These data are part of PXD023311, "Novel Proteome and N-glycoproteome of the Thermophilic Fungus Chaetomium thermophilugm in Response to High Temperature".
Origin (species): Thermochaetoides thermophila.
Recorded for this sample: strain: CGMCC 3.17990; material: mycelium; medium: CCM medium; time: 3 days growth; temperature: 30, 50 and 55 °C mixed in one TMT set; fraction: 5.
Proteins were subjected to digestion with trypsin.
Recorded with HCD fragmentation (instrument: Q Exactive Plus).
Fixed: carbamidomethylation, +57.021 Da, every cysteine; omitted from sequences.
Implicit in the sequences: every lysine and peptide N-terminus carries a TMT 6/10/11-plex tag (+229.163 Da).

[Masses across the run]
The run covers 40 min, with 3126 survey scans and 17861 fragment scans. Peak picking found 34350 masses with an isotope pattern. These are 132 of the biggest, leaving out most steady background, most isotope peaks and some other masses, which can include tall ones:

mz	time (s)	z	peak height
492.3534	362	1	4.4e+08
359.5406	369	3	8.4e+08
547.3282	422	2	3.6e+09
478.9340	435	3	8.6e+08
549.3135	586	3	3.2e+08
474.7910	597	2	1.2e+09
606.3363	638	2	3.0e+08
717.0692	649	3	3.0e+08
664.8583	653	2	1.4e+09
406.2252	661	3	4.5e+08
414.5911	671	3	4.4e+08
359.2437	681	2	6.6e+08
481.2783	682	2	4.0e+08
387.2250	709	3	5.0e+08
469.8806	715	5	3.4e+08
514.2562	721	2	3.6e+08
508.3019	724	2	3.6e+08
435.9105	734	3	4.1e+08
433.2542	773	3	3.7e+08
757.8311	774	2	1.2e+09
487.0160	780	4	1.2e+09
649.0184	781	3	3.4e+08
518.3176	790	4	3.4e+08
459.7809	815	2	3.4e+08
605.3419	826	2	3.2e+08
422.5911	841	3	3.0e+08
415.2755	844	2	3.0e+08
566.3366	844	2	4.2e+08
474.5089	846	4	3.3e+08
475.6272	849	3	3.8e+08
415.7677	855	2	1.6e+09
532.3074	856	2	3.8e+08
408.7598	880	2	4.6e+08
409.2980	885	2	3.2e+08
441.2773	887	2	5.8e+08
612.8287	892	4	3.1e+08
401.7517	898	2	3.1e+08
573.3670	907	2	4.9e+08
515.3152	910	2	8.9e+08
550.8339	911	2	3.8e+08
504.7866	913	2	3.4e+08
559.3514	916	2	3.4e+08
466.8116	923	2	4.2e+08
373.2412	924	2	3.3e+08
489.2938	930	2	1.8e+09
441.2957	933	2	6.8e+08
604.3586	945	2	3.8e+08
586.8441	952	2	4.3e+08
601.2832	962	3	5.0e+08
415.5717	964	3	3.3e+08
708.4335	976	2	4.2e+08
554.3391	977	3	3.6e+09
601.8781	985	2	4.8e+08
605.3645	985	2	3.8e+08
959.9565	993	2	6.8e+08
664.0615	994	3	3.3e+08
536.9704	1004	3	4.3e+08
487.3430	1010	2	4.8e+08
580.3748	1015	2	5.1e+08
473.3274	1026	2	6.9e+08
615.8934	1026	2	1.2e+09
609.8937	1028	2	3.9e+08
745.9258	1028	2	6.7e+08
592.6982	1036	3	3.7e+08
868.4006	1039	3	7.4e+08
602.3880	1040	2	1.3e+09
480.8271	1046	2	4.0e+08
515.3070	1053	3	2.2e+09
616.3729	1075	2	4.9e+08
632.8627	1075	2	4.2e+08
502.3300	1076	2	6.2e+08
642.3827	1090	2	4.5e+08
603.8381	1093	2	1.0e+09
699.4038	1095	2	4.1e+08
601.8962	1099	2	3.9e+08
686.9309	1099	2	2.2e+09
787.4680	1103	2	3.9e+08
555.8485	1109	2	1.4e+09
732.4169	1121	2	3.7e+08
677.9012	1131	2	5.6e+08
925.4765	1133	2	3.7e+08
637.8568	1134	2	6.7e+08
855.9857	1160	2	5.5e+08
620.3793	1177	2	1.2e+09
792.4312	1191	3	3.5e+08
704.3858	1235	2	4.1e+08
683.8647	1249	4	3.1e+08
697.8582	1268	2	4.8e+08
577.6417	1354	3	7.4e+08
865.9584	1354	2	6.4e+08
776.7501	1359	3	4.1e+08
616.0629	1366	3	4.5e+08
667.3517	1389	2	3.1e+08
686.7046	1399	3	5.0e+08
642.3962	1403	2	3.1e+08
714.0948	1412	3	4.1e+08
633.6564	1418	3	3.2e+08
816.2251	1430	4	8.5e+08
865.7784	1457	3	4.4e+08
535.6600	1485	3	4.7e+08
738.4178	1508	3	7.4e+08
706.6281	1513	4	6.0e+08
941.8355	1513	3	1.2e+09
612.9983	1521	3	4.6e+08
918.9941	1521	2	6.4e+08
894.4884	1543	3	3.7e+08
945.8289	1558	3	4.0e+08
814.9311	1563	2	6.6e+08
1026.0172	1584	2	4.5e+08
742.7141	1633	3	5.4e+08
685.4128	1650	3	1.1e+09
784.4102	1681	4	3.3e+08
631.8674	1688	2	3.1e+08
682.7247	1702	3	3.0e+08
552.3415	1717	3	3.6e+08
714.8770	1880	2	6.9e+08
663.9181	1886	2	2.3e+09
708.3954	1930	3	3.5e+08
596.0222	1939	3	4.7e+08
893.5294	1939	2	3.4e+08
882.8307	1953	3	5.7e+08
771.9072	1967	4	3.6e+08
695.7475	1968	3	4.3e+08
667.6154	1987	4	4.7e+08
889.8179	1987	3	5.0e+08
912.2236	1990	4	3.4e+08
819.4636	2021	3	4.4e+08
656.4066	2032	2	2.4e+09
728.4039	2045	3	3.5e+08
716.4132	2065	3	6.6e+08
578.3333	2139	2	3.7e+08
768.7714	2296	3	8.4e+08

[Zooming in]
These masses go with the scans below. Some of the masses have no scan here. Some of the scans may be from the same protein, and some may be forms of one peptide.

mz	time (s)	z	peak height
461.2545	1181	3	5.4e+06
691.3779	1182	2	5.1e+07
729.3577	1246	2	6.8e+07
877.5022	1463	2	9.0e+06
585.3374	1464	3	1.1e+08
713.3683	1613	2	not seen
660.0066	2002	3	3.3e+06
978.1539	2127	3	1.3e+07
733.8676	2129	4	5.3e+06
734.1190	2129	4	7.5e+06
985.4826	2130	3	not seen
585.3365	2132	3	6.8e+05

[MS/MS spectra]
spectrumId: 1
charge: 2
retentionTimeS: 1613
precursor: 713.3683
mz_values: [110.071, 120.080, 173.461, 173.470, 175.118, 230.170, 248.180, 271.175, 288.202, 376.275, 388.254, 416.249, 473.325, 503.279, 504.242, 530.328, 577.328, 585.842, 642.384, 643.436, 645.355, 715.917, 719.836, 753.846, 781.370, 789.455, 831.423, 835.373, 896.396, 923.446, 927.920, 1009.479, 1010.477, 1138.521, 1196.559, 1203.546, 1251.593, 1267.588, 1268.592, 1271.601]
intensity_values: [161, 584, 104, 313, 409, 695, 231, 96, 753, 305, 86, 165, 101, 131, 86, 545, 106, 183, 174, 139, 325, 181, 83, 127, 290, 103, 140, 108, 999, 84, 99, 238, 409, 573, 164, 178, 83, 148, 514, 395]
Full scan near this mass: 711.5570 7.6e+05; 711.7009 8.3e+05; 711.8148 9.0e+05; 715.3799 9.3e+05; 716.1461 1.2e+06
Fragment matches:
- y1 +R, 175.118
- y2 +I, 288.202
- y4 +IE, 530.328
- y5 +D, 645.355
- y7 +YD, 923.446
- y8 +S, 1010.477
- b1 +W, 416.249
- b2 +S, 503.279
- b4 +YD, 781.370
- b5 +D, 896.396
- b6 +I, 1009.479
- b7 +E, 1138.521
- y2-17, 271.175
- a1, 388.254
- cleaved tag, 230.170
Match: WSYDDIEIR [0.90]

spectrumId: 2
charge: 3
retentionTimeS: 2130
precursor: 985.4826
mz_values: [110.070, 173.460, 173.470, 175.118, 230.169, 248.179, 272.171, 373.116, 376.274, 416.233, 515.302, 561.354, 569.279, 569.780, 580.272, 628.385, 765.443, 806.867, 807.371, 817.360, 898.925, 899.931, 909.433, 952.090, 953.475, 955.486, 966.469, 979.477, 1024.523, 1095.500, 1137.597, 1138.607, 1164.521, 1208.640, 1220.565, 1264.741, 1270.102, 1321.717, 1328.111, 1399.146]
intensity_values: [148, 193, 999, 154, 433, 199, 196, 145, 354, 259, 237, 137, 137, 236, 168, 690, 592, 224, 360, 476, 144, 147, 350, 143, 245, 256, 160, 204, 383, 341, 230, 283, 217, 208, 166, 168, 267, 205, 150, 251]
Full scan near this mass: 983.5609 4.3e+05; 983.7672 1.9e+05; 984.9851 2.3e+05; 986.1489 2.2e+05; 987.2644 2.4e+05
Fragment matches:
- y1 +R, 175.118
- y2 +P, 272.171
- y8, 953.475
- y9 +A, 1024.523
- y10 +I, 1137.597
- y11 +A, 1208.640
- y12 +L, 1321.717
- y19(2+), 1095.500
- y21(2+) +LH, 1220.565
- y22(2+) +V, 1270.102
- b2 +AD, 416.233
- b3 +V, 515.302
- b4 +L, 628.385
- b5 +H, 765.443
- b8(2+) +PCD, 569.279
- b12(2+), 817.360
- p-18(3+), 979.477
- internal PCD, 373.116
- immonium H, 110.070
- cleaved tag, 230.169
- y10 isotope, 1138.607
Match: ADVLHPCDVMEDLAIAYGFNSLPR, carrying a sodium ion in place of a proton (+21.982 Da) at an undetermined site [0.90]

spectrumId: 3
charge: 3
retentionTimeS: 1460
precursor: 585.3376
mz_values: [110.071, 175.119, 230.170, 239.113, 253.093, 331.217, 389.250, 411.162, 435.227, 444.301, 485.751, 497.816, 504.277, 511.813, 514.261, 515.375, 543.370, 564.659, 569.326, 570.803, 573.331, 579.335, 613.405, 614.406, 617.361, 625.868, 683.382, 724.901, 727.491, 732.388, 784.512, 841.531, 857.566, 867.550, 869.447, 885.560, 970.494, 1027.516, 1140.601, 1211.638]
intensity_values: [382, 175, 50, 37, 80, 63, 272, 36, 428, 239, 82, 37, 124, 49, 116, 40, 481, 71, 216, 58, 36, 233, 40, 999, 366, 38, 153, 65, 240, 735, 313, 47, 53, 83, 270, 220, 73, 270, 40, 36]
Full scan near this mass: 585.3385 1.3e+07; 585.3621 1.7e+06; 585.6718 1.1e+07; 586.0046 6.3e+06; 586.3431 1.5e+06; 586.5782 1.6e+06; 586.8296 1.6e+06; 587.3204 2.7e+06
Fragment matches:
- y1 +R, 175.119
- y3 +TI, 389.250
- y4 +D, 504.277
- y5 +L, 617.361
- y6 +D, 732.388
- y7 +H, 869.447
- y7(2+), 435.227
- y8 +T, 970.494
- y8(2+), 485.751
- y9 +G, 1027.516
- y9(2+), 514.261
- y10 +I, 1140.601
- y10(2+), 570.803
- y11 +A, 1211.638
- b1 +T, 331.217
- b2 +L, 444.301
- b3 +V, 543.370
- b4 +A, 614.406
- b5 +I, 727.491
- b6 +G, 784.512
- b7 +T, 885.560
- b8(2+) +H, 511.813
- b9(2+) +D, 569.326
- b10(2+) +L, 625.868
- b11(2+) +D, 683.382
- b7-18, 867.550
- b12-18(2+), 724.901
- a3, 515.375
- a7, 857.566
- p-18(3+), 579.335
- internal TH, 239.113
- internal HD, 253.093
- internal GTHD, 411.162
- immonium H, 110.071
- cleaved tag, 230.170
Match: TLVAIGTHDLDTIR [0.99]

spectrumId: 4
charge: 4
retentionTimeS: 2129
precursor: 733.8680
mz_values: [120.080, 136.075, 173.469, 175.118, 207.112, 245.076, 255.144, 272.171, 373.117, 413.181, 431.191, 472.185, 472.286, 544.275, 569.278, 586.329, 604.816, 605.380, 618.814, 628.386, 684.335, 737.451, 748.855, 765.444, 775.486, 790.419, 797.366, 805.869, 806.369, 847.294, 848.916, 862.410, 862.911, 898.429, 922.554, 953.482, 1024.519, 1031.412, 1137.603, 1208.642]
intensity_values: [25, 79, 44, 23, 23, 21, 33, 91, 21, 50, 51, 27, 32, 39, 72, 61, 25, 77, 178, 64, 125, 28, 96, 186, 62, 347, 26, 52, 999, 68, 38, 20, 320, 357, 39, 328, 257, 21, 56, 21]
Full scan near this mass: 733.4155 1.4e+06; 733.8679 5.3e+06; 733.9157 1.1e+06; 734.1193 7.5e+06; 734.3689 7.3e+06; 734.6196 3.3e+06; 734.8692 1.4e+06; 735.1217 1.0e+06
Compared with scan 2, the neutral mass is about 21.98 Da lighter. Shared peaks include scan 2's b5, b8(2+), y1, y2, y8, y9, y10 and y11. Moved by the same mass, divided by the ion's charge: scan 2's b12(2+) to 806.369.
Fragment matches:
- y1 +R, 175.118
- y2 +P, 272.171
- y4 +SL, 472.286
- y5 +N, 586.329
- y7 +GF, 790.419
- y8 +Y, 953.482
- y9 +A, 1024.519
- y10 +I, 1137.603
- y11 +A, 1208.642
- y15(2+), 848.916
- b4, 628.386
- b5 +H, 765.444
- b8(2+) +PCD, 569.278
- b9(2+) +V, 618.814
- b10(2+) +M, 684.335
- b11(2+) +E, 748.855
- b12(2+) +D, 806.369
- b13(2+) +L, 862.911
- b14(2+) +A, 898.429
- y2-17, 255.144
- b12-18(2+), 797.366
- a5, 737.451
- internal ED, 245.076
- internal PCD, 373.117
- internal PCDV, 472.185
- immonium F, 120.080
- immonium Y, 136.075
Match: ADVLHPCDVMEDLAIAYGFNSLPR [0.99]

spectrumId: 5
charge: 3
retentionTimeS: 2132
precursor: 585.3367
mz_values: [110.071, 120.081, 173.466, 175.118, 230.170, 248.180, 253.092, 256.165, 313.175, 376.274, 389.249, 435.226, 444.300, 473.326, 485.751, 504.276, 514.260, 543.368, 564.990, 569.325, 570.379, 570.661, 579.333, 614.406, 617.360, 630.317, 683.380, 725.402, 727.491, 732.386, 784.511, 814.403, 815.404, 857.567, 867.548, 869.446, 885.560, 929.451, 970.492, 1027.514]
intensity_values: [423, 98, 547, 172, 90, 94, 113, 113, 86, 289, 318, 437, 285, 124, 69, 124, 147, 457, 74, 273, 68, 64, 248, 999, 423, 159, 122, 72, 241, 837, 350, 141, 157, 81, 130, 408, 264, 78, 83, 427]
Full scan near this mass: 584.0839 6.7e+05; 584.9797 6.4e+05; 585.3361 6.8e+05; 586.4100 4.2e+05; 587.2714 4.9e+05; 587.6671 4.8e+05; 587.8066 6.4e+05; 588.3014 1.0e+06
Same precursor as scan 3, but 11 min later. The peaks in common include scan 3's y5, y6, y7, y7(2+), y8, y8(2+), y9 and y9(2+).
Fragment matches:
- y1 +R, 175.118
- y3 +TI, 389.249
- y4 +D, 504.276
- y5 +L, 617.360
- y6 +D, 732.386
- y7 +H, 869.446
- y7(2+), 435.226
- y8 +T, 970.492
- y8(2+), 485.751
- y9 +G, 1027.514
- y9(2+), 514.260
- b2 +TL, 444.300
- b3 +V, 543.368
- b4 +A, 614.406
- b5 +I, 727.491
- b6 +G, 784.511
- b7 +T, 885.560
- b9(2+) +HD, 569.325
- b11(2+) +LD, 683.380
- b7-18, 867.548
- a7, 857.567
- p-18(3+), 579.333
- internal HD, 253.092
- immonium H, 110.071
- cleaved tag, 230.170
Match: TLVAIGTHDLDTIR [0.99]

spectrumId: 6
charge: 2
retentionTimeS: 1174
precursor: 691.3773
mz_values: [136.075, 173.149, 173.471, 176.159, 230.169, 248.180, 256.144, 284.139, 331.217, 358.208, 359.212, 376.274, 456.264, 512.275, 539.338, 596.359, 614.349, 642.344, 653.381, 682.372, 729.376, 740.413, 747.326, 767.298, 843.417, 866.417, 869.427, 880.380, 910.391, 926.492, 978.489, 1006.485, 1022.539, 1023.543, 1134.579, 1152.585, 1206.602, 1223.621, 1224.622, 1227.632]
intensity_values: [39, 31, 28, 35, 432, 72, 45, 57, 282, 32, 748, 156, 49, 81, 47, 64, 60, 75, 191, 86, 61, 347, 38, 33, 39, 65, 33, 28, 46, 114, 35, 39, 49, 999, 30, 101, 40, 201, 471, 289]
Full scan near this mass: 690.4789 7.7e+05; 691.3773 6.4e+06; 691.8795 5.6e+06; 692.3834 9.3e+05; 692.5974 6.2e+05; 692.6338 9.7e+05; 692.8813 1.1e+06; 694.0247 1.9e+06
Fragment matches:
- y1 +K, 376.274
- y2 +Y, 539.338
- y3 +G, 596.359
- y4 +G, 653.381
- y5 +S, 740.413
- y6 +W, 926.492
- y7 +P, 1023.543
- y7(2+), 512.275
- b1 +E, 359.212
- b2 +P, 456.264
- b3 +W, 642.344
- b4 +S, 729.376
- b6 +GG, 843.417
- b7 +Y, 1006.485
- a1, 331.217
- a3, 614.349
- a7, 978.489
- p-18(2+), 682.372
- internal PW-28, 256.144
- internal PW, 284.139
- immonium Y, 136.075
- cleaved tag, 230.169
Match: EPWSGGYK [0.99]

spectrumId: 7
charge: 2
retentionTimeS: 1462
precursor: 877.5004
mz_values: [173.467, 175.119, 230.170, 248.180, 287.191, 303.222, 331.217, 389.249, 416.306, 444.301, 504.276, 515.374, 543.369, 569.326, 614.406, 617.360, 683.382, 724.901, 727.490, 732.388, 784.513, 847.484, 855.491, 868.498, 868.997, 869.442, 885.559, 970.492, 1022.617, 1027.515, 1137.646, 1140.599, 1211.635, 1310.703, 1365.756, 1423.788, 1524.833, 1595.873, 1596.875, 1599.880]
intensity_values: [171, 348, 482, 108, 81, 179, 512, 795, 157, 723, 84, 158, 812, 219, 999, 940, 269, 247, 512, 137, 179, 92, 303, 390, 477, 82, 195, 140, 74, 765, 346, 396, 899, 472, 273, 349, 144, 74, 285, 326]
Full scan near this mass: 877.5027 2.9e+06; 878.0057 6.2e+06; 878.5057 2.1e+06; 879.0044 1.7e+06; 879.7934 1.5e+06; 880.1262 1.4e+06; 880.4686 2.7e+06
The same neutral mass as scan 5, at another charge, but 11 min earlier. Shared peaks include that scan's y1, y3, y4, y5, y6, y7, y8 and y9.
Fragment matches:
- y1 +R, 175.119
- y3 +TI, 389.249
- y4 +D, 504.276
- y5 +L, 617.360
- y6 +D, 732.388
- y7 +H, 869.442
- y8 +T, 970.492
- y9 +G, 1027.515
- y10 +I, 1140.599
- y11 +A, 1211.635
- y12 +V, 1310.703
- y13 +L, 1423.788
- b1 +T, 331.217
- b2 +L, 444.301
- b3 +V, 543.369
- b4 +A, 614.406
- b5 +I, 727.490
- b6 +G, 784.513
- b7 +T, 885.559
- b8 +H, 1022.617
- b9 +D, 1137.646
- b9(2+), 569.326
- b11 +LD, 1365.756
- b11(2+), 683.382
- b12-18(2+), 724.901
- a1, 303.222
- a2, 416.306
- a3, 515.374
- p-18(2+), 868.498
- p-17(2+), 868.997
- cleaved tag, 230.170
Match: TLVAIGTHDLDTIR [0.99]

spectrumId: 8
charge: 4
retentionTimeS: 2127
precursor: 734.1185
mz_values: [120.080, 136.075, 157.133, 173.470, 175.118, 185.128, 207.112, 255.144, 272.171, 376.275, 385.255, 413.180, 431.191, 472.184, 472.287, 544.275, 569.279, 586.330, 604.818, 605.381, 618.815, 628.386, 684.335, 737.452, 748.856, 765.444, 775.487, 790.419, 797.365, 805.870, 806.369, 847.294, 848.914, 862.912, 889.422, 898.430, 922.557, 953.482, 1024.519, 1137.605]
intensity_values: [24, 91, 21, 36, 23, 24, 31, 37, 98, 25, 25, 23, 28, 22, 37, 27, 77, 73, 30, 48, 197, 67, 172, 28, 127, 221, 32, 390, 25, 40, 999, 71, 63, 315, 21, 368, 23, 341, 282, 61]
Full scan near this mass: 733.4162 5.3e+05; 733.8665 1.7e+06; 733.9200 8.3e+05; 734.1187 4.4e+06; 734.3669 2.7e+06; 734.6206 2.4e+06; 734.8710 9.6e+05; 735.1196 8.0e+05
Fragment matches:
- y1 +R, 175.118
- y2 +P, 272.171
- y3 +L, 385.255
- y4 +S, 472.287
- y5 +N, 586.330
- y7 +GF, 790.419
- y8 +Y, 953.482
- y9 +A, 1024.519
- y10 +I, 1137.605
- y11(2+) +A, 604.818
- y15(2+), 848.914
- b4, 628.386
- b5 +H, 765.444
- b8(2+) +PCD, 569.279
- b9(2+) +V, 618.815
- b10(2+) +M, 684.335
- b11(2+) +E, 748.856
- b12(2+) +D, 806.369
- b13(2+) +L, 862.912
- b14(2+) +A, 898.430
- y2-17, 255.144
- b12-18(2+), 797.365
- b14-18(2+), 889.422
- a5, 737.452
- internal LA-28, 157.133
- internal LA, 185.128
- internal PCDV, 472.184
- immonium F, 120.080
- immonium Y, 136.075
Match: ADVLHPCDVMEDLAIAYGFNSLPR via the M+1 peak [0.99]

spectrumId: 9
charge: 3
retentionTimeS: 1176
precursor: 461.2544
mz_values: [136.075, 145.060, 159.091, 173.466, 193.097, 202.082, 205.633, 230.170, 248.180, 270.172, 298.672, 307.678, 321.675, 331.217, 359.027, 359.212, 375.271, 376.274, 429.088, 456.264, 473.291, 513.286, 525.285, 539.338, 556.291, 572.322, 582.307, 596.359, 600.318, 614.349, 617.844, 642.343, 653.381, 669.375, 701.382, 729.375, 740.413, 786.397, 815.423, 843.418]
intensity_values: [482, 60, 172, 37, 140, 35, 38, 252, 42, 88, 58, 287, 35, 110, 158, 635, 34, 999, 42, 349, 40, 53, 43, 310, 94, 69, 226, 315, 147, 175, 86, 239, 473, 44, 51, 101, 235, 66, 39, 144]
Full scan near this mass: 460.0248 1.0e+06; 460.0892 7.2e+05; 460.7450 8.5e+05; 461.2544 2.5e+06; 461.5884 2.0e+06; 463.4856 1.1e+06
The same neutral mass as scan 6, at another charge and at about the same time. Shared peaks include scan 6's b3, b4, b6, y1, y2, y3, y4 and y5.
Fragment matches:
- y1 +K, 376.274
- y2 +Y, 539.338
- y2(2+), 270.172
- y3 +G, 596.359
- y4 +G, 653.381
- y5 +S, 740.413
- b1 +E, 359.212
- b2 +P, 456.264
- b3 +W, 642.343
- b4 +S, 729.375
- b5 +G, 786.397
- b6 +G, 843.418
- a1, 331.217
- a3, 614.349
- a4, 701.382
- a6, 815.423
- internal SG, 145.060
- internal SGG, 202.082
- immonium Y, 136.075
- immonium W, 159.091
- cleaved tag, 230.170
Match: EPWSGGYK [0.99]

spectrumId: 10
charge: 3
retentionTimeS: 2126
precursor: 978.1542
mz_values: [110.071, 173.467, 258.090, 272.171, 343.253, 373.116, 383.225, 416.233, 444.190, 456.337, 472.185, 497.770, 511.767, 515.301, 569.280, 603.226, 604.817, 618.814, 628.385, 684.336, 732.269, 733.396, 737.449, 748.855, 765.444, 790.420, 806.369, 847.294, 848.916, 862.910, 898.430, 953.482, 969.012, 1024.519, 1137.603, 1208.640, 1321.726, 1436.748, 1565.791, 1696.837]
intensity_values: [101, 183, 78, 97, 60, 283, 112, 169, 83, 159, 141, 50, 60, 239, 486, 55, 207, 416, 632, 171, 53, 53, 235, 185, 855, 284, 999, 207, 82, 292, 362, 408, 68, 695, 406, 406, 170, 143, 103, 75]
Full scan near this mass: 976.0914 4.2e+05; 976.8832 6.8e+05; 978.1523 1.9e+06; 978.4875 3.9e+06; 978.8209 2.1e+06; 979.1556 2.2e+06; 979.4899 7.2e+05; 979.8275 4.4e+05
Same neutral mass as scan 4, at another charge and at about the same time. The peaks in common include that scan's b14(2+), y2, y7, y8, y9, y10, y11 and y15(2+).
Fragment matches:
- y2 +PR, 272.171
- y6, 733.396
- y7 +G, 790.420
- y8 +Y, 953.482
- y9 +A, 1024.519
- y10 +I, 1137.603
- y11 +A, 1208.640
- y11(2+), 604.817
- y12 +L, 1321.726
- y13 +D, 1436.748
- y14 +E, 1565.791
- y15 +M, 1696.837
- y15(2+), 848.916
- b2 +AD, 416.233
- b3 +V, 515.301
- b4 +L, 628.385
- b5 +H, 765.444
- b5(2+), 383.225
- b7(2+) +PC, 511.767
- b8(2+) +D, 569.280
- b9(2+) +V, 618.814
- b10(2+) +M, 684.336
- b11(2+) +E, 748.855
- b12(2+) +D, 806.369
- b13(2+) +L, 862.910
- b14(2+) +A, 898.430
- a5, 737.449
- internal PC, 258.090
- internal PCD, 373.116
- internal PCDV, 472.185
- internal PCDVM, 603.226
- internal PCDVME, 732.269
- immonium H, 110.071
Match: ADVLHPCDVMEDLAIAYGFNSLPR [0.99]

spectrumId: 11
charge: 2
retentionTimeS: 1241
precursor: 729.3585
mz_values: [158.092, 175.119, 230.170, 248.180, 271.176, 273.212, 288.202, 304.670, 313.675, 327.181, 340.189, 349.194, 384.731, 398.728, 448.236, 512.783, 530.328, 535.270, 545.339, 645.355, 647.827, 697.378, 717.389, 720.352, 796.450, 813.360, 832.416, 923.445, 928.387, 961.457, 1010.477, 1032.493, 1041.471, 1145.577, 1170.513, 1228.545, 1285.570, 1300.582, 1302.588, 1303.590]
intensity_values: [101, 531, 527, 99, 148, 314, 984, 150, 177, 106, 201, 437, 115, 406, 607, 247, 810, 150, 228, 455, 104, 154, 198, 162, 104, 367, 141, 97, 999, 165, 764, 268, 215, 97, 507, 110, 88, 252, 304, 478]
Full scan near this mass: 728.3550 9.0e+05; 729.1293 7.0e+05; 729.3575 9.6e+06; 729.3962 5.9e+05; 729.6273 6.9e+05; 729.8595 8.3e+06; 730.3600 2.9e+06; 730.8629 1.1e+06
Against scan 1, the neutral mass is about 31.98 Da heavier. Shared peaks include that scan's y1, y2, y4, y5, y7 and y8. Moved by the same mass: that scan's b1 to 448.236, b2 to 535.270, b4 to 813.360, b5 to 928.387, b6 to 1041.471.
Fragment matches:
- y1 +R, 175.119
- y2 +I, 288.202
- y4 +IE, 530.328
- y5 +D, 645.355
- y7 +YD, 923.445
- y8 +S, 1010.477
- b1 +W[Dioxidation], 448.236
- b2 +S, 535.270
- b4 +YD, 813.360
- b5 +D, 928.387
- b6 +I, 1041.471
- b7 +E, 1170.513
- y1-17, 158.092
- y2-17, 271.176
- p-18(2+), 720.352
- cleaved tag, 230.170
Match: W[Dioxidation]SYDDIEIR [0.90]

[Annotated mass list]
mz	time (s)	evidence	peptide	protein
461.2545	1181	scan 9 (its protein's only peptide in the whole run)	EPWSGGYK	S-formylglutathione hydrolase (G0SHI2) (rests on one peptide)
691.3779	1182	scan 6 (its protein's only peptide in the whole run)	EPWSGGYK	S-formylglutathione hydrolase (G0SHI2) (rests on one peptide)
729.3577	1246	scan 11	W[Dioxidation]SYDDIEIR	40S ribosomal protein s5-like protein (G0S1Z0)
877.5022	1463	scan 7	TLVAIGTHDLDTIR	phenylalanine--tRNA ligase (G0S5P2)
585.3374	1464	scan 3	TLVAIGTHDLDTIR	phenylalanine--tRNA ligase (G0S5P2)
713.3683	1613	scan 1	WSYDDIEIR	40S ribosomal protein s5-like protein (G0S1Z0)
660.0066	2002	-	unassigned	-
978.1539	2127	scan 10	ADVLHPCDVMEDLAIAYGFNSLPR	phenylalanine--tRNA ligase (G0S5P2)
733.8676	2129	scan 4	ADVLHPCDVMEDLAIAYGFNSLPR	phenylalanine--tRNA ligase (G0S5P2)
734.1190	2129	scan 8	ADVLHPCDVMEDLAIAYGFNSLPR via the M+1 peak	phenylalanine--tRNA ligase (G0S5P2)
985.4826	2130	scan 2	ADVLHPCDVMEDLAIAYGFNSLPR plus a sodium ion in place of a proton (+21.982 Da), site not determined	phenylalanine--tRNA ligase (G0S5P2)
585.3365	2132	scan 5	TLVAIGTHDLDTIR	phenylalanine--tRNA ligase (G0S5P2)

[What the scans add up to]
- Scans 2, 3, 4, 5, 7, 8 and 10: 2 peptides of phenylalanine--tRNA ligase (CTHT_0024970, G0S5P2, Chaetomium thermophilum). These scans cover residues 146-159 and 348-371 of its 604 residues.